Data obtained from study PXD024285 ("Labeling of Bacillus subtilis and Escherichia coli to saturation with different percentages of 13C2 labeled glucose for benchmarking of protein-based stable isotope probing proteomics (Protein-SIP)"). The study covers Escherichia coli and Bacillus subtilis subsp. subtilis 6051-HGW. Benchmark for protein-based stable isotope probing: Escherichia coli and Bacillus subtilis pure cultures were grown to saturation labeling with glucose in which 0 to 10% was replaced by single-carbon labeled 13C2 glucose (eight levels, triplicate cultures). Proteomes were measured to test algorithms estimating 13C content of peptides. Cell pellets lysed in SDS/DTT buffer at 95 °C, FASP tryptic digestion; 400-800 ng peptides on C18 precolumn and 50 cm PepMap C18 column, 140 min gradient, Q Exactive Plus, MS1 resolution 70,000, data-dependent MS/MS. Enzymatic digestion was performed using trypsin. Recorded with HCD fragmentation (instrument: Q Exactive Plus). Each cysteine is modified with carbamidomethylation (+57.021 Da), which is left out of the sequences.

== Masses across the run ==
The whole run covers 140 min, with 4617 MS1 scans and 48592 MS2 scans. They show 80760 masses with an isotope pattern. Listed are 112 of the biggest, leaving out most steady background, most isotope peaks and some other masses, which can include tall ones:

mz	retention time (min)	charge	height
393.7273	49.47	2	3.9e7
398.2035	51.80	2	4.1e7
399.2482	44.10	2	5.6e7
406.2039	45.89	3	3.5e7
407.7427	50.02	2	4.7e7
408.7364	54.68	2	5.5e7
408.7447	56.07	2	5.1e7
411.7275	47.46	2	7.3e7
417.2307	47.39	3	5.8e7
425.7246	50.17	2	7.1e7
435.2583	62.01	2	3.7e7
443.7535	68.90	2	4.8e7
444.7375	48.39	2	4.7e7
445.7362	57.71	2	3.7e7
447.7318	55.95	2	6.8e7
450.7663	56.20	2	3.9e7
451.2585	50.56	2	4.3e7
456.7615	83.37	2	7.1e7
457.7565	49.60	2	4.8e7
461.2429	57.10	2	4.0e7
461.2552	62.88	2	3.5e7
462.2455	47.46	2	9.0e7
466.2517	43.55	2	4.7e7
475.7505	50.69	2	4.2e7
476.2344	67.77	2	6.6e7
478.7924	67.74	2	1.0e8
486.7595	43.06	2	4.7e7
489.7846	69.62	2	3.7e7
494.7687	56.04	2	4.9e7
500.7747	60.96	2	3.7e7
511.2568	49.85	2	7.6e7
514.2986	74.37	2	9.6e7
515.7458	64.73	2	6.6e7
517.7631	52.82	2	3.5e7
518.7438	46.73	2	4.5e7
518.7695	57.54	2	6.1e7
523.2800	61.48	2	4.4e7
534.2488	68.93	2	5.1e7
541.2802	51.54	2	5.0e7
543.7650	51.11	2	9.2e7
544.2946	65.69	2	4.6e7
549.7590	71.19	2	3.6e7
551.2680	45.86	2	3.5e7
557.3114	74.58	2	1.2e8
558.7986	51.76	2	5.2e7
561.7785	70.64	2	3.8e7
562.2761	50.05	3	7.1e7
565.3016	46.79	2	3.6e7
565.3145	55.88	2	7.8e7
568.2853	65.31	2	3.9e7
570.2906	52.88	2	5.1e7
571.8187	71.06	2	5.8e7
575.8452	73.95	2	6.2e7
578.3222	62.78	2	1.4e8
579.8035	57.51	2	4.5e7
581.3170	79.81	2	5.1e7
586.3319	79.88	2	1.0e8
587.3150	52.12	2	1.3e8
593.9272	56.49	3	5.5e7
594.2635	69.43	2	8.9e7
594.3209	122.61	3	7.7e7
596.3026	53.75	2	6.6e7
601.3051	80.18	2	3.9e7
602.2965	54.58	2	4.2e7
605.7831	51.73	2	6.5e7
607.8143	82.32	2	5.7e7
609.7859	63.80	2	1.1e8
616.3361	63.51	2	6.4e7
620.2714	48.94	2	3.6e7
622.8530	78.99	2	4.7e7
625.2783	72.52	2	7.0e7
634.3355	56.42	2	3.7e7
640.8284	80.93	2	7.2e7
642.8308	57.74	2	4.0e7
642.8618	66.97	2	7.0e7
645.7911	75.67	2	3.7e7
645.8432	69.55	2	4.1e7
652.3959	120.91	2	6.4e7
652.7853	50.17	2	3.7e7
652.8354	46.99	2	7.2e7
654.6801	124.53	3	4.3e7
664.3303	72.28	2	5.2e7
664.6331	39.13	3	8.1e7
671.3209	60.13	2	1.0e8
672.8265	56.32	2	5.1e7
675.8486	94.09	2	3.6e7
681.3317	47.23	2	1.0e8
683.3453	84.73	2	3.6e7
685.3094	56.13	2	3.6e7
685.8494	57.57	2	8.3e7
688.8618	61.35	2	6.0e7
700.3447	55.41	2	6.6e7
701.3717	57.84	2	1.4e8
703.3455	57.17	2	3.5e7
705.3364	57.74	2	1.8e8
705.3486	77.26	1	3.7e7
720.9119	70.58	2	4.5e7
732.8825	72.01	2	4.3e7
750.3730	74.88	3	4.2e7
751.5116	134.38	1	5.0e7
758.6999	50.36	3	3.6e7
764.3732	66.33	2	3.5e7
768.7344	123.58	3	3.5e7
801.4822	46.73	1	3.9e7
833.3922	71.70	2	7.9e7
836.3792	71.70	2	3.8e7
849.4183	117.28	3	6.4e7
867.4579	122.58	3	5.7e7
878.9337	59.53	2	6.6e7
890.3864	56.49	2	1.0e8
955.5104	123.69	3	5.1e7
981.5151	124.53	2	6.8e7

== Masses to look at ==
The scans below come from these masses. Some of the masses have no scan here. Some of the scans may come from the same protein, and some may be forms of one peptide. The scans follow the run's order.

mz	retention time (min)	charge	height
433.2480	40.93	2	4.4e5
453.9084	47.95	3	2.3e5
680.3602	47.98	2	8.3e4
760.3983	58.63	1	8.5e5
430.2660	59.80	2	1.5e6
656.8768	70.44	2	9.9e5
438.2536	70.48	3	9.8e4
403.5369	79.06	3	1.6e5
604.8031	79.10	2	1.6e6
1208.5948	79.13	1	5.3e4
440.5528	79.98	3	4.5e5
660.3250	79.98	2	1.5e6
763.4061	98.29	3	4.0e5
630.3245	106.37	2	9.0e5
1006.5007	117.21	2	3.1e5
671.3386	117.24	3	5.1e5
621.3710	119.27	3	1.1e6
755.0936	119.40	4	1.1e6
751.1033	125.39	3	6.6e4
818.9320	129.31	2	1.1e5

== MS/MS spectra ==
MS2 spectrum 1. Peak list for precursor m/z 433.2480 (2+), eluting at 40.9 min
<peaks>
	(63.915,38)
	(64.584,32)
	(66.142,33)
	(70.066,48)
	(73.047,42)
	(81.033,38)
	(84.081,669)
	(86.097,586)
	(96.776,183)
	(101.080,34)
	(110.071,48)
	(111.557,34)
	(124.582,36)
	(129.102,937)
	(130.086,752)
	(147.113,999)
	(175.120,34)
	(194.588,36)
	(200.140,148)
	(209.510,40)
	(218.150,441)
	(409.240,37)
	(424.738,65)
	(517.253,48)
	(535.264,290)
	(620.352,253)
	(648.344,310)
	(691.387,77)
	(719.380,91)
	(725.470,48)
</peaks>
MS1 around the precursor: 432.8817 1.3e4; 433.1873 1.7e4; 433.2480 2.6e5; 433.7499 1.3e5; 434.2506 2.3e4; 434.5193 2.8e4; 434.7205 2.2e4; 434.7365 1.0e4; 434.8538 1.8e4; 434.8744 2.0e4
Peak labels: imm. K-NH3 84.081, y1-H2O 129.102, y1-NH3 130.086, y1 147.113, y2-H2O 200.140, y2 218.150, parent-NH3++ 424.738, a5 620.352, b5 648.344, a6 691.387, b6 719.380
Potential peptides:
1) KRAEYAK, probability 0.70

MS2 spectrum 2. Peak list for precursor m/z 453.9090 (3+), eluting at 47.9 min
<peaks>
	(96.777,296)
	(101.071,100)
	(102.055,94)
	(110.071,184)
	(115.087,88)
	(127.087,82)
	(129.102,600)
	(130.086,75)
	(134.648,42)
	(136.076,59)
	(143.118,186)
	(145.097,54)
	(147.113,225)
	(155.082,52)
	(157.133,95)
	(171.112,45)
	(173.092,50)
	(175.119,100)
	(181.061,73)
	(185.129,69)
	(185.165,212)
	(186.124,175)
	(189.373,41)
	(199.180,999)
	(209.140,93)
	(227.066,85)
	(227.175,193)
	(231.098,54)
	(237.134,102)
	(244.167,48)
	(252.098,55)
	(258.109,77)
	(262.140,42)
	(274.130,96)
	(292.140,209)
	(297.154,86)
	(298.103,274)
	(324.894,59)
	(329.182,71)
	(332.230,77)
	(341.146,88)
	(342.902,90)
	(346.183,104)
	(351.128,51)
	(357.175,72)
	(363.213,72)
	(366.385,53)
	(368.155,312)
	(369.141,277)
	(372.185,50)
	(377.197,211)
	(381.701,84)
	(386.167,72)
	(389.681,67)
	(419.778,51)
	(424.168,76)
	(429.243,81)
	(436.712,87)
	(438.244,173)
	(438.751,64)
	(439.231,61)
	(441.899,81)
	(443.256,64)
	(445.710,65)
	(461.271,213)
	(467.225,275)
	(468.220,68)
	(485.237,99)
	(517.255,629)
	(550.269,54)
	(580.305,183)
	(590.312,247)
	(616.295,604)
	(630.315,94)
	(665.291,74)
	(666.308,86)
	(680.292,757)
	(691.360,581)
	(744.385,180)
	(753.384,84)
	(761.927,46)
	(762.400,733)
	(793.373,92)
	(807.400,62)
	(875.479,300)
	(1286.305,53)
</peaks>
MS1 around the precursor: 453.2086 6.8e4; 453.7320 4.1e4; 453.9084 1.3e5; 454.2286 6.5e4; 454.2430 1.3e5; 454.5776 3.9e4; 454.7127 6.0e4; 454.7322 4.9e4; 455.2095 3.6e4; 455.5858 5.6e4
Peak labels: a1 101.071, imm. E 102.055, y1-H2O 129.102, y1-NH3 130.086, y1 147.113, b2-NH3 227.066, DAA internal 258.109, b3-NH3 298.103, y3 332.230, y6++ 346.183, DAAV internal 357.175, b4-H2O 368.155, b4-NH3 369.141, y7++ 381.701, b4 386.167, y8-H2O++ 429.243, y8++ 438.244, y4-H2O 443.256, y4 461.271, b5-H2O 467.225, b5 485.237, b6-H2O 580.305, y5 590.312, y6 691.360, y7-H2O 744.385, b8-NH3 753.384, y7 762.400, y8 875.479
Potential peptides:
1) QDAAVLATEEGKK, probability 0.99

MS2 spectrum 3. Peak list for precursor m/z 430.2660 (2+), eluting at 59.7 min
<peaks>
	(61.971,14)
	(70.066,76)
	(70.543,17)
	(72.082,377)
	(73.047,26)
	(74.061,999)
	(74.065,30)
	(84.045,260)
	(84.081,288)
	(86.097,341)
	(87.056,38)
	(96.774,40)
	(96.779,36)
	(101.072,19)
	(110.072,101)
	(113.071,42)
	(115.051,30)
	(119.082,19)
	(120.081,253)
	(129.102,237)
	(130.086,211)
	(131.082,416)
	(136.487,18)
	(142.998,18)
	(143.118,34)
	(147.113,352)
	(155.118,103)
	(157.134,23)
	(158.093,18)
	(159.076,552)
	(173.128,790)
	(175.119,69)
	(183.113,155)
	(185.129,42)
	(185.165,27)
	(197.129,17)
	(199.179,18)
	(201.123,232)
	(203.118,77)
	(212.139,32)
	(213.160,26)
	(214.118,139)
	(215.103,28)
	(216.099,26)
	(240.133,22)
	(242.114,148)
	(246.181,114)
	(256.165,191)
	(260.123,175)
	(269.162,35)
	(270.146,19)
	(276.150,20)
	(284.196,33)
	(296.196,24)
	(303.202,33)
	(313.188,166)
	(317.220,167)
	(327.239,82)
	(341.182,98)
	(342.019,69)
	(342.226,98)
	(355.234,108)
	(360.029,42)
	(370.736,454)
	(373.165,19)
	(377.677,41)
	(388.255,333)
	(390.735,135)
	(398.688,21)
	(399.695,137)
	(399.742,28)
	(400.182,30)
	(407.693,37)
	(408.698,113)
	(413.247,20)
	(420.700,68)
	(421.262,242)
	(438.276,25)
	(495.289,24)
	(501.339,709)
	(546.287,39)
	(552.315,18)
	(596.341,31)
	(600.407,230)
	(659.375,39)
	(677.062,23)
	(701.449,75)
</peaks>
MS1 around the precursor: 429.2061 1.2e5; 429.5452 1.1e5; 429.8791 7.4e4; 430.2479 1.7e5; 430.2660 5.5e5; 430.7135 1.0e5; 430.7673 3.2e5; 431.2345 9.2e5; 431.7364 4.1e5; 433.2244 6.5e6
Peak labels: imm. V 72.082, a1 74.061, imm. K-NH3 84.081, imm. L/I 86.097, y1-H2O 129.102, y1-NH3 130.086, a2 131.082, y1 147.113, LA-CO internal 157.134, b2 159.076, TV-CO internal 173.128, TV-H2O internal 183.113, LA internal 185.129, VL-CO internal 185.165, TV internal 201.123, VL internal 213.160, b3-H2O 242.114, y2 246.181, LAA internal 256.165, b3 260.123, VLA internal 284.196, y3 317.220, b4-H2O 341.182, y7-H2O++ 342.226, VLAA internal 355.234, y8-H2O++ 370.736, y4 388.255, parent-H2O++ 421.262, y5 501.339, b7-H2O 596.341, y6 600.407, y7 701.449
Potential peptides:
1) TGTVLAAVK, probability 0.99

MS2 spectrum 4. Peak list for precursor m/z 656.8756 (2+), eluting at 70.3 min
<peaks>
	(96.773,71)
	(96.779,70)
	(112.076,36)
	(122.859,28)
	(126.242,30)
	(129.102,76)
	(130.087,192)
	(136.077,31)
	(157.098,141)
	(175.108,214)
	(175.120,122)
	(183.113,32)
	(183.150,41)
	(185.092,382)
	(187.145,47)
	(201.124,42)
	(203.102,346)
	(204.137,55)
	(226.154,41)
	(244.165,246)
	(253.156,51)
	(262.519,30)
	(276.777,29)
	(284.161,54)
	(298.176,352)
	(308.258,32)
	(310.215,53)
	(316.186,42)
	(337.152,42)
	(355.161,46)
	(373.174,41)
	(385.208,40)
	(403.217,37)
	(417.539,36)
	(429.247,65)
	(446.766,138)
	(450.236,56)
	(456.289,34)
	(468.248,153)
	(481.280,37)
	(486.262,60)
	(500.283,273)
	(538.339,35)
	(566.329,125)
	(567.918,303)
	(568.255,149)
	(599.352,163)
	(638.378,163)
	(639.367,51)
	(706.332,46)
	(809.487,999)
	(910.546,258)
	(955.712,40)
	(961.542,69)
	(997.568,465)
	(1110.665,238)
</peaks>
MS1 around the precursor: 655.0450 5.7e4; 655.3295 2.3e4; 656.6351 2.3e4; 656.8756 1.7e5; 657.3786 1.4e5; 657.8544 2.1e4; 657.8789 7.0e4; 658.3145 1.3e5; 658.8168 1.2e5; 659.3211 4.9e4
Peak labels: y1-H2O 129.102, y1-NH3 130.087, a2 175.108, LS-H2O internal 183.113, b2-H2O 185.092, LS internal 201.124, b2 203.102, y2-H2O 226.154, y2 244.165, b3-H2O 298.176, PLV internal 310.215, b3 316.186, b4-H2O 385.208, b4 403.217, y4 429.247, y9-H2O++ 446.766, b5-H2O 486.262, y5 500.283, PLVAGQ internal 566.329, y6 599.352, y8 809.487, y9 910.546, y10 997.568, y11 1110.665
Potential peptides:
1) TTLSTPLVAGQPK, probability 0.99

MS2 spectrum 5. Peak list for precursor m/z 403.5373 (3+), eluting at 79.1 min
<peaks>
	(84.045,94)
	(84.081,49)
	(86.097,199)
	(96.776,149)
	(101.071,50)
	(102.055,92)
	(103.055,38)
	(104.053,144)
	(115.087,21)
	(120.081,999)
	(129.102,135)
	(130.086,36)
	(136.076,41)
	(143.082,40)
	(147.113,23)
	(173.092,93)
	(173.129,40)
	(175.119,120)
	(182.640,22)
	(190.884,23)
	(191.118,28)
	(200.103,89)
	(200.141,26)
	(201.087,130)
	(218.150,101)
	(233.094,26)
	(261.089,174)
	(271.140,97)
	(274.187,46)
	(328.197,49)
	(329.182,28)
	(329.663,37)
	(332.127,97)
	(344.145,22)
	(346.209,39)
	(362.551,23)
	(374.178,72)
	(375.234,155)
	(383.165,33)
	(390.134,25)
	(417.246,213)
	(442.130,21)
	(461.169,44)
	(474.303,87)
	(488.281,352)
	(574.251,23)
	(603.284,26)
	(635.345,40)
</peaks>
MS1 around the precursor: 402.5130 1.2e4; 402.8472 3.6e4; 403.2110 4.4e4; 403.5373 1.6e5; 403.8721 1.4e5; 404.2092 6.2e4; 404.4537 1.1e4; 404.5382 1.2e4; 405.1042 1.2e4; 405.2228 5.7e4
Peak labels: imm. E-H2O 84.045, imm. K-NH3 84.081, imm. L/I 86.097, imm. Q 101.071, imm. E 102.055, imm. M 104.053, AA-CO internal 115.087, imm. F 120.081, y1-H2O 129.102, y1-NH3 130.086, AA internal 143.082, y1 147.113, a2 173.092, AQ internal 200.103, y2-H2O 200.141, b2 201.087, y2 218.150, EM-CO internal 233.094, EM internal 261.089, AAQ internal 271.140, y3-H2O 328.197, y3-NH3 329.182, b3 332.127, y3 346.209, EME internal 390.134, y4 417.246, b4 461.169, y5 488.281, b5 574.251, y6 635.345
Potential peptides:
1) AEMELFAAQAK, probability 0.99

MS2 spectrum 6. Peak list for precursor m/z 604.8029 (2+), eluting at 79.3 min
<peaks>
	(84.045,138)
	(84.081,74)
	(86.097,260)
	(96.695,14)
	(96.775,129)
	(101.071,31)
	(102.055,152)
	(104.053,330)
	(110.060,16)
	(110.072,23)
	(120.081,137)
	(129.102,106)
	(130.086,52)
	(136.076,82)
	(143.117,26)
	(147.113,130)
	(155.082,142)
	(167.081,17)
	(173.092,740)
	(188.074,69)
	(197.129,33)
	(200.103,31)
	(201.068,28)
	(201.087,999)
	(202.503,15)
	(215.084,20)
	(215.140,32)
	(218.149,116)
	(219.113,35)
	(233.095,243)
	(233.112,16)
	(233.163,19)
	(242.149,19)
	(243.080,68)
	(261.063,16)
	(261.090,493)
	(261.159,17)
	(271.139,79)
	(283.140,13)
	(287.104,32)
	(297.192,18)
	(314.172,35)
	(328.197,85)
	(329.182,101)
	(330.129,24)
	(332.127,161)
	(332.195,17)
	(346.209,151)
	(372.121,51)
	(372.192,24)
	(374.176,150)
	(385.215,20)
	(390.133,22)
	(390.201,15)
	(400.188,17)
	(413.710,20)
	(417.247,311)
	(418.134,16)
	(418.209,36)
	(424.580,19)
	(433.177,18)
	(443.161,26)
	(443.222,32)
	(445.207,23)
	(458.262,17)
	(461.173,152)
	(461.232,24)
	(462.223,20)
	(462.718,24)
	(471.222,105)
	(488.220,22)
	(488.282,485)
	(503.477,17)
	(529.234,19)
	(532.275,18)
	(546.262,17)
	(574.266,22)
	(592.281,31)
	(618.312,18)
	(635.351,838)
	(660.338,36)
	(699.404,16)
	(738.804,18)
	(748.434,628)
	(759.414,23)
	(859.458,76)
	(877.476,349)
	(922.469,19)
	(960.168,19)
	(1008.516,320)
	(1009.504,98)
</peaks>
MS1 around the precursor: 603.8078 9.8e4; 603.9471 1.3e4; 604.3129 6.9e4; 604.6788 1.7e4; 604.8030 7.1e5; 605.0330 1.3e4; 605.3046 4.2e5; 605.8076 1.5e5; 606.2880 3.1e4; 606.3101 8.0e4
The same neutral mass as scan 5, at another charge and at about the same time. Shared peaks include that scan's b3, b4, y1, y2, y3, y4, y5 and y6.
Peak labels: imm. E-H2O 84.045, imm. K-NH3 84.081, imm. L/I 86.097, imm. Q 101.071, imm. E 102.055, imm. M 104.053, imm. F 120.081, y1-H2O 129.102, y1-NH3 130.086, y1 147.113, a2 173.092, AQ internal 200.103, b2 201.087, y2 218.149, FA internal 219.113, EM-CO internal 233.095, LF-CO internal 233.163, EM-H2O internal 243.080, EM internal 261.090, LF internal 261.159, AAQ internal 271.139, y3-H2O 328.197, y3-NH3 329.182, b3 332.127, LFA internal 332.195, y3 346.209, EME-H2O internal 372.121, ELF-H2O internal 372.192, MEL internal 374.176, EME internal 390.133, ELF internal 390.201, y4 417.247, FAAQ internal 418.209, a4 433.177, b4-H2O 443.161, b4 461.173, y5 488.282, y6 635.351, y7 748.434, y8 877.476, y9 1008.516
Potential peptides:
1) AEMELFAAQAK, probability 0.99

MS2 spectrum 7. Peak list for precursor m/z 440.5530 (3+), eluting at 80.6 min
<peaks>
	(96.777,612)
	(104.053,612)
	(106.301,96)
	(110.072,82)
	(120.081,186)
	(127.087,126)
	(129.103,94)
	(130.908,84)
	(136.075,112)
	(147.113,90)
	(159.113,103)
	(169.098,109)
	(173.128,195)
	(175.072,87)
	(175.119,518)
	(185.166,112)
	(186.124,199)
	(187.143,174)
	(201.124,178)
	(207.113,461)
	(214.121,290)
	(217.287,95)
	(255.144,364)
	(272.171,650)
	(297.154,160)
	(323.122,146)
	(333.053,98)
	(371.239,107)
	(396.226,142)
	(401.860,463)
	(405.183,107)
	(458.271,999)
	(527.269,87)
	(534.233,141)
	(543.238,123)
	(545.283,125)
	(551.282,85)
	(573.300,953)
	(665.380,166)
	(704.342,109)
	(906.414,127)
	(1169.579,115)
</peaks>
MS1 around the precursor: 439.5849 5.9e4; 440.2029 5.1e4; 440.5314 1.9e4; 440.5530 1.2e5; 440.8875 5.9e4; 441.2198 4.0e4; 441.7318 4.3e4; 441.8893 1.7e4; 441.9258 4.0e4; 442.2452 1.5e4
Peak labels: imm. M 104.053, VT-CO internal 173.128, y1 175.119, y3++ 186.124, VT internal 201.124, b2 214.121, y2-NH3 255.144, y2 272.171, b3-H2O 297.154, y3 371.239, b4-H2O 396.226, y4 458.271, b5-H2O 527.269, b5 545.283, y5 573.300, y6 704.342, y8 906.414
Potential peptides:
1) NVTVMAMDSVPR, probability 0.99

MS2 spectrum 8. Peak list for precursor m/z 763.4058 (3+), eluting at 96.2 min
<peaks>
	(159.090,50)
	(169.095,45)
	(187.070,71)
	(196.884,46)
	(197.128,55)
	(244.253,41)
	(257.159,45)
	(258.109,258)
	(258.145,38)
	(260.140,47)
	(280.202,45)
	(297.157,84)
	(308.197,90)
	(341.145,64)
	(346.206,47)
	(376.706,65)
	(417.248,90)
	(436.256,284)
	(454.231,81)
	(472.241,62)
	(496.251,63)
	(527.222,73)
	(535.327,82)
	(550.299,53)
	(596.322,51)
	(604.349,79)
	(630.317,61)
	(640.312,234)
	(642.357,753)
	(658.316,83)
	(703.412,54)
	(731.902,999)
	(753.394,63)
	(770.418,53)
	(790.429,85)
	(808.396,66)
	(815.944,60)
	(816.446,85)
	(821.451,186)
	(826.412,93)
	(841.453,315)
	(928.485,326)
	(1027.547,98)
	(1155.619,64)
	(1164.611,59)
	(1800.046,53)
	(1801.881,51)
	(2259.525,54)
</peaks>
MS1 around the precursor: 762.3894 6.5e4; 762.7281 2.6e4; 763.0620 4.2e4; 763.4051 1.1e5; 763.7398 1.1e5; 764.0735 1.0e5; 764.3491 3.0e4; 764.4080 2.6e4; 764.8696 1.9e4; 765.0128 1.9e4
Peak labels: imm. W 159.090, PA internal 169.095, GE internal 187.070, y2-H2O 257.159, b3 258.109, y2-NH3 258.145, AQP internal 297.157, PPI internal 308.197, y3 346.206, y4 417.248, PPIQ internal 436.256, b5-H2O 454.231, b5 472.241, PQAAQ internal 496.251, PPIQV internal 535.327, PAPPIQ internal 604.349, b6-H2O 640.312, y6 642.357, b6 658.316, y14++ 731.902, y7-NH3 753.394, y7 770.418, b8-H2O 808.396, y16++ 815.944, y16++ isotope 816.446, b8 826.412, y8 841.453, y9 928.485, y10 1027.547, y11 1155.619
Potential peptides:
1) AGEITWPAPPIQVSAQPQAAQK, probability 0.99

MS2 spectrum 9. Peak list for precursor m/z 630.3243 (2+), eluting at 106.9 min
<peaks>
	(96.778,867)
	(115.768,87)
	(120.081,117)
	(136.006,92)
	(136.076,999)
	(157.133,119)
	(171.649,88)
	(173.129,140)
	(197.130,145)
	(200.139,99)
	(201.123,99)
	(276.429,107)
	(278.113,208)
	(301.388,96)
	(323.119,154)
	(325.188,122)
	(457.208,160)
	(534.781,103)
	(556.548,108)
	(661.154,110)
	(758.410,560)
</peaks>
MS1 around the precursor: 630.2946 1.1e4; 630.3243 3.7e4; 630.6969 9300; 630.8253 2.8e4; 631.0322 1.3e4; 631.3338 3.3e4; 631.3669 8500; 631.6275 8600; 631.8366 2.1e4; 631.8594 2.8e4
Peak labels: none made
Potential peptides: unidentified

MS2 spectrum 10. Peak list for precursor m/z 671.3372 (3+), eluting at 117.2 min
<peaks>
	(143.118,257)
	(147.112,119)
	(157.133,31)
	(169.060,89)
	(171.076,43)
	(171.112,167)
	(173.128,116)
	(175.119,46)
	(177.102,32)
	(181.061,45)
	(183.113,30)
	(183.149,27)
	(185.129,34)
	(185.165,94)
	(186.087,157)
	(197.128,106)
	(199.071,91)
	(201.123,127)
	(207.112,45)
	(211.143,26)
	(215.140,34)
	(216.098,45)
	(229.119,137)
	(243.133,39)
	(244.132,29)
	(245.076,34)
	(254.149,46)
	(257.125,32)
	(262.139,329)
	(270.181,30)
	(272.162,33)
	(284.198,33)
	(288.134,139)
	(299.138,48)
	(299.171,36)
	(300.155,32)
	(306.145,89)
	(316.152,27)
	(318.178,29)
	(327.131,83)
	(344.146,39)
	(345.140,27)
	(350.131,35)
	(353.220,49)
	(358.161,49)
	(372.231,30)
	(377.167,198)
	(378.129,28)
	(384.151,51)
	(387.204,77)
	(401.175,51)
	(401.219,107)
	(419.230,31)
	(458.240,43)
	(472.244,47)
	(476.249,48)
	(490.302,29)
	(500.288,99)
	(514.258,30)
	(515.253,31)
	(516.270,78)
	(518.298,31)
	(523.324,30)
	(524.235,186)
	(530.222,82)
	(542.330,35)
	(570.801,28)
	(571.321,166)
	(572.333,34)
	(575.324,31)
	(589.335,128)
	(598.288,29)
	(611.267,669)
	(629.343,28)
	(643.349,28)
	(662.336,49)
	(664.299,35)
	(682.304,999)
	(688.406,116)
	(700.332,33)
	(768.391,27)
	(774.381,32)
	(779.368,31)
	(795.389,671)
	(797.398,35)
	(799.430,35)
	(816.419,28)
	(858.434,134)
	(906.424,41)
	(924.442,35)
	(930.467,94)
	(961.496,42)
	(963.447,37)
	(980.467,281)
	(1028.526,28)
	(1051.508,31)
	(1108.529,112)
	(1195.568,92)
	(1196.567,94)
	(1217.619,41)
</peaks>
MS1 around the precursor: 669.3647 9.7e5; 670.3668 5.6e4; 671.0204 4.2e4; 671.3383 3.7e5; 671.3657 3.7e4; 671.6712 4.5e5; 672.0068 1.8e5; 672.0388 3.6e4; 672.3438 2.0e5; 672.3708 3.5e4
Peak labels: a2 143.118, y1 147.112, LA-CO internal 157.133, b2 171.112, TV-CO internal 173.128, TV-H2O internal 183.113, LA internal 185.129, GQ internal 186.087, TV internal 201.123, SGA internal 216.098, VE internal 229.119, y2-H2O 244.132, TVA-H2O internal 254.149, AGQ internal 257.125, y2 262.139, VAV internal 270.181, TVA internal 272.162, GFT-H2O internal 288.134, GQL internal 299.171, AVE internal 300.155, GFT internal 306.145, VES internal 316.152, b3 318.178, ESGA internal 345.140, y3 377.167, FDD internal 378.129, b4-H2O 401.219, b4 419.230, a5 490.302, b5-H2O 500.288, b5 518.298, y4 524.235, b6-H2O 571.321, b6 589.335, y12++ 598.288, y5 611.267, y6-H2O 664.299, y6 682.304, b7 688.406, y7 795.389, y16++ 797.398, b8-H2O 799.430, y8-NH3 906.424, b10 961.496, y9-NH3 963.447, y9 980.467, y10 1051.508, y11 1108.529, y12 1195.568, y12 isotope 1196.567, b13 1217.619
Potential peptides:
1) LGFTVAVESGAGQLASFDDK, probability 0.99

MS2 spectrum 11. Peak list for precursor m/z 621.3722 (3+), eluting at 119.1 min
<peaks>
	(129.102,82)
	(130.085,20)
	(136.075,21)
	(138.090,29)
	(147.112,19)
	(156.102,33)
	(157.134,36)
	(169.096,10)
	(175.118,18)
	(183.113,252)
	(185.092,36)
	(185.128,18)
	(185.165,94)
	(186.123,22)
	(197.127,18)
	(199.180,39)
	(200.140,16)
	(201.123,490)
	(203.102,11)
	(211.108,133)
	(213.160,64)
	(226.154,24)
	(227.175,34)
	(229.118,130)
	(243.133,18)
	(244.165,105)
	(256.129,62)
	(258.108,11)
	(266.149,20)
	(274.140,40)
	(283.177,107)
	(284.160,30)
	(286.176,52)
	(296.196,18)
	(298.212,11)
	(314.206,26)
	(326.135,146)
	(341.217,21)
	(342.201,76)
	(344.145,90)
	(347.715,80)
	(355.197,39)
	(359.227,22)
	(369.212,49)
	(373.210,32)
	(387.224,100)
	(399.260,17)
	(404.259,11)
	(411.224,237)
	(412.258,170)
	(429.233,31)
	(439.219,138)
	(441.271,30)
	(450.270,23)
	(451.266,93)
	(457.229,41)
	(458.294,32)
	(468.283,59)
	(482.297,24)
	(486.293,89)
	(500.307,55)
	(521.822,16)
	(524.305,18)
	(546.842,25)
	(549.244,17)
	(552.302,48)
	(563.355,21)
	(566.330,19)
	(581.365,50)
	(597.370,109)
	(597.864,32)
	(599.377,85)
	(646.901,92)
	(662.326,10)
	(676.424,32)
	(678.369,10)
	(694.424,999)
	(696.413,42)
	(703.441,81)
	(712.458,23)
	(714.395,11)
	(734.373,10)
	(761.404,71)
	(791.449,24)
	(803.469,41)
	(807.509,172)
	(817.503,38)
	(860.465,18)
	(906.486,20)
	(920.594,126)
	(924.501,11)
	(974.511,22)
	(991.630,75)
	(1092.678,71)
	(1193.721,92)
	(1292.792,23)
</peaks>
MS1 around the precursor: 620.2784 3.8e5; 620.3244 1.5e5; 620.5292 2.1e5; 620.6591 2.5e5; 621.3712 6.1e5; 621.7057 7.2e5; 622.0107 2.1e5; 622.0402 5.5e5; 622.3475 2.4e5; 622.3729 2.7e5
Peak labels: y1-H2O 129.102, y1-NH3 130.085, y1 147.112, AL-CO internal 157.134, PA internal 169.096, TT-H2O internal 185.092, AL internal 185.128, IV-CO internal 185.165, GK internal 186.123, II-CO internal 199.180, a2 201.123, TT internal 203.102, b2-H2O 211.108, IV internal 213.160, y2-H2O 226.154, II internal 227.175, b2 229.118, y2 244.165, TTA-H2O internal 256.129, PAP internal 266.149, TTA internal 274.140, PGK internal 283.177, TAL internal 286.176, IVT-H2O internal 296.196, ALI internal 298.212, IVT internal 314.206, b3-H2O 326.135, DII internal 342.201, b3 344.145, y7++ 347.715, VTTA internal 373.210, TTAL internal 387.224, TALI internal 399.260, y8++ 404.259, y4 412.258, a4 429.233, b4-H2O 439.219, VDII internal 441.271, PGKPA internal 451.266, b4 457.229, y11++ 546.842, b5-H2O 552.302, y6 597.370, y13++ 646.901, y7 694.424, y14++ 703.441, y8 807.509, y16++ 817.503, y9 920.594, b9-H2O 924.501, y10 991.630, y11 1092.678, y12 1193.721, y13 1292.792
Potential peptides:
1) EVDIIVTTALIPGKPAPK, probability 0.99

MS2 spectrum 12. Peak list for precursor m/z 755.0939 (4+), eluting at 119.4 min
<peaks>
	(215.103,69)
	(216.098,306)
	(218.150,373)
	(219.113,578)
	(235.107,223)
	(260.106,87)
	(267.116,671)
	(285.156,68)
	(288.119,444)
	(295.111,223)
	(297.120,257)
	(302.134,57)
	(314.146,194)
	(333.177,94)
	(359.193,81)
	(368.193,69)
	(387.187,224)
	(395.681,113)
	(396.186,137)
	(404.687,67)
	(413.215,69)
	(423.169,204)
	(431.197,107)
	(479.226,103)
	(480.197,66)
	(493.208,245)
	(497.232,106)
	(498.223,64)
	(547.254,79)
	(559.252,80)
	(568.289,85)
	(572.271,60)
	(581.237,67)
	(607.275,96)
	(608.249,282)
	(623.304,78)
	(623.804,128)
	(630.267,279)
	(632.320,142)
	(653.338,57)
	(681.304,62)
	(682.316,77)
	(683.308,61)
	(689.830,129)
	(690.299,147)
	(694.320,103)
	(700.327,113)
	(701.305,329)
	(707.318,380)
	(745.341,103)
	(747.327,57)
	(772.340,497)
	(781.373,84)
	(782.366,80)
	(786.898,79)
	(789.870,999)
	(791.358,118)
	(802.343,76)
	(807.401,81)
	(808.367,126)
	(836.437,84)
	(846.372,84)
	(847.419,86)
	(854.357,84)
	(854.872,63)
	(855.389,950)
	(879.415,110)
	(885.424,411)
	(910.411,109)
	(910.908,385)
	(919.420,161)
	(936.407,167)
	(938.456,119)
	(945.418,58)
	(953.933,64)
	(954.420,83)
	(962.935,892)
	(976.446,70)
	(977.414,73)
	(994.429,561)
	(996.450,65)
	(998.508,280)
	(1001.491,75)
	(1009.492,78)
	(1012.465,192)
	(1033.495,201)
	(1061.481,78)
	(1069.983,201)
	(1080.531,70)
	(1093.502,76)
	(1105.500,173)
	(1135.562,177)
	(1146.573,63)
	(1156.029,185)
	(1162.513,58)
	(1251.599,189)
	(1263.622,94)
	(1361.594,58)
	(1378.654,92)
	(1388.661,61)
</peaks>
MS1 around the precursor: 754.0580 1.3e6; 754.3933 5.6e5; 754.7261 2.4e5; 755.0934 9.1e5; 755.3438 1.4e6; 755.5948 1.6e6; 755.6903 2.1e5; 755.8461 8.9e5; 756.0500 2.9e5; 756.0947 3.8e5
Peak labels: DV internal 215.103, SQ internal 216.098, y2 218.150, MQ internal 260.106, a2 267.116, GQV internal 285.156, TAD internal 288.119, b2 295.111, DVS internal 302.134, QGQ internal 314.146, y3 333.177, VTAD internal 387.187, QGQV internal 413.215, b3 423.169, y4 493.208, y10++ 568.289, b5 608.249, y11-NH3++ 623.804, y5 630.267, y11++ 632.320, y12++ 689.830, y6 701.305, b6 707.318, y13-H2O++ 745.341, y7 772.340, y14++ 789.870, b7 808.367, y15++ 855.389, y8 885.424, y16-H2O++ 910.411, y16-NH3++ 910.908, y16++ 919.420, y17-H2O++ 953.933, y17-NH3++ 954.420, y17++ 962.935, b9 994.429, y9 998.508, y18++ 1012.465, y19++ 1069.983, b10 1093.502, y20++ 1105.500, y10 1135.562, y21++ 1156.029, b11-H2O 1162.513, y11 1263.622, y12 1378.654
Potential peptides:
1) YMQGQVTADVSQMAEDQHLLAAHCDAK, probability 0.99

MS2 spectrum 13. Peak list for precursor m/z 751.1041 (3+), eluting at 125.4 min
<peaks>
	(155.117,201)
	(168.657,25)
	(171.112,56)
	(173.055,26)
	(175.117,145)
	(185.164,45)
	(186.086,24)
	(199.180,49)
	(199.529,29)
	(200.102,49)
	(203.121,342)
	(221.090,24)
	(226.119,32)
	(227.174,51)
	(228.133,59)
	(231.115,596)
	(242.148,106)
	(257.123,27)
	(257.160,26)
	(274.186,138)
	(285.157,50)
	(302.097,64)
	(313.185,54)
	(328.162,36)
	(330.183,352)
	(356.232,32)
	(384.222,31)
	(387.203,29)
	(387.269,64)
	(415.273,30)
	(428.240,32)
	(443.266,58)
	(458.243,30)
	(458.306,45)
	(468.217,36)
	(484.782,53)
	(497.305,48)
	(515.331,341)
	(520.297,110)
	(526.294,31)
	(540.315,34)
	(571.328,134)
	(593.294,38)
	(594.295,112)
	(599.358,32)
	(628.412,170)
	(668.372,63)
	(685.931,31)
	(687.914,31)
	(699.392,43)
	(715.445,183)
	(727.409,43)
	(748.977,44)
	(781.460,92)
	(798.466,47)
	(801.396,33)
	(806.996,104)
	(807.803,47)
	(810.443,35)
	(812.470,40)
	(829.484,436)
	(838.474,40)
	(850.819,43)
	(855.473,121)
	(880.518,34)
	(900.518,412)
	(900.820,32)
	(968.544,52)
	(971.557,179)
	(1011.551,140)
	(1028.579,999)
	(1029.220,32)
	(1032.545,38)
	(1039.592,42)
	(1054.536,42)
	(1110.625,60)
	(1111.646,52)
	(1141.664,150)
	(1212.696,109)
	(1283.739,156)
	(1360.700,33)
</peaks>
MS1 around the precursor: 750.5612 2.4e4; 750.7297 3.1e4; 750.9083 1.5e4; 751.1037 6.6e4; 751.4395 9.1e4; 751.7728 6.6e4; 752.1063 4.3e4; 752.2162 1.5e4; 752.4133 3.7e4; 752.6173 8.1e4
Peak labels: IG internal 171.112, y1 175.117, AN internal 186.086, GAA internal 200.102, a2 203.121, AGV internal 228.133, b2 231.115, IGA internal 242.148, AAN internal 257.123, y2-NH3 257.160, y2 274.186, AGLA internal 313.185, b3 330.183, y3 387.269, a4 415.273, b4 443.266, y4 458.306, y5 515.331, b6 571.328, y6 628.412, y7 715.445, b8 727.409, y18++ 812.470, y8 829.484, b10 855.473, y9 900.518, b11 968.544, y10 971.557, y11-NH3 1011.551, y11 1028.579, b12 1039.592, b13 1110.625, y12 1141.664, y13 1212.696, y14 1283.739
Potential peptides:
1) VMVIGAGVAGLAAIGAANSLGAIVR, probability 0.99

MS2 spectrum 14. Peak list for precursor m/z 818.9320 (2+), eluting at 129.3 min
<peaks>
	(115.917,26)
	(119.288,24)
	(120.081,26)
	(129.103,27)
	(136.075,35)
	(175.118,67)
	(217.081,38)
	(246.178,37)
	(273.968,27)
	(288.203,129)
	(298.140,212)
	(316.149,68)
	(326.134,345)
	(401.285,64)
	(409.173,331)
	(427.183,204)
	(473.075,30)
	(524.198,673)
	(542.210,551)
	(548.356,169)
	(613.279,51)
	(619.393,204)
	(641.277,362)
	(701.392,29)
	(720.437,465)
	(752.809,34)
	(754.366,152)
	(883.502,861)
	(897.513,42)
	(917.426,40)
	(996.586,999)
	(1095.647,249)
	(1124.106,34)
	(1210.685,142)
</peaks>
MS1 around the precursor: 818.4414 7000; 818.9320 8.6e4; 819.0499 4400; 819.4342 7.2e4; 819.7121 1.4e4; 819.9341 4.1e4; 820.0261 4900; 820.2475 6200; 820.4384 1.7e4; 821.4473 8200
Peak labels: imm. F 120.081, imm. Y 136.075, y1 175.118, TD internal 217.081, y2 288.203, a3 298.140, DVT internal 316.149, b3 326.134, y3 401.285, b4-H2O 409.173, b4 427.183, b5-H2O 524.198, b5 542.210, y4 548.356, a6 613.279, y5 619.393, b6 641.277, y6 720.437, b7 754.366, y7 883.502, b8 917.426, y8 996.586, y9 1095.647, y10 1210.685
Potential peptides:
1) (-17.03)-QDVTDVLYTAFILR, probability 0.99

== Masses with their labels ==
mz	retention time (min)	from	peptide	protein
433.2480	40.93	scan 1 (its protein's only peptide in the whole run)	KRAEYAK (uncertain)	nnrD, if the peptide is right (rests on one peptide)
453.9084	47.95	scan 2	QDAAVLATEEGKK	fliL
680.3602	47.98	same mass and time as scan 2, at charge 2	QDAAVLATEEGKK	fliL
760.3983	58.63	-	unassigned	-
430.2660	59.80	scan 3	TGTVLAAVK	ygfZ
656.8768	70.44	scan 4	TTLSTPLVAGQPK	fliL
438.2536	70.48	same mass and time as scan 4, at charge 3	TTLSTPLVAGQPK	fliL
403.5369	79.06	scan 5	AEMELFAAQAK	pntA
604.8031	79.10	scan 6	AEMELFAAQAK	pntA
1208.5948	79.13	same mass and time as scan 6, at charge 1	AEMELFAAQAK	pntA
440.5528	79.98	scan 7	NVTVMAMDSVPR	pntA
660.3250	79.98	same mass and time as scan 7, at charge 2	NVTVMAMDSVPR	pntA
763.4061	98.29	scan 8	AGEITWPAPPIQVSAQPQAAQK	pntA
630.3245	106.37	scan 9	unassigned	-
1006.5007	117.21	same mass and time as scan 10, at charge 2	LGFTVAVESGAGQLASFDDK	pntA
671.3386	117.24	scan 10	LGFTVAVESGAGQLASFDDK	pntA
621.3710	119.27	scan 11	EVDIIVTTALIPGKPAPK	pntA
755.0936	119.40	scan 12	YMQGQVTADVSQMAEDQHLLAAHCDAK	ygfZ
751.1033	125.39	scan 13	VMVIGAGVAGLAAIGAANSLGAIVR	pntA
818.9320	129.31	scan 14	(-17.03)-QDVTDVLYTAFILR	fliL

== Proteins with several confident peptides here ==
- Scans 2, 4 and 14: 3 peptides of Flagellar protein FliL (fliL, P0ABY0). These scans cover residues 108-120 and 128-154 of its 154 residues.
- Scans 3 and 12: 2 peptides of tRNA-modifying protein YgfZ (ygfZ, P0ADE8). These scans cover residues 40-66 and 276-284 of its 326 residues.
- Scans 5, 6, 7, 8, 10, 11 and 13: 6 peptides of NAD(P) transhydrogenase subunit alpha (pntA, P07001). These scans cover residues 29-48, 109-120, 168-192, 237-265 and 363-384 of its 510 residues.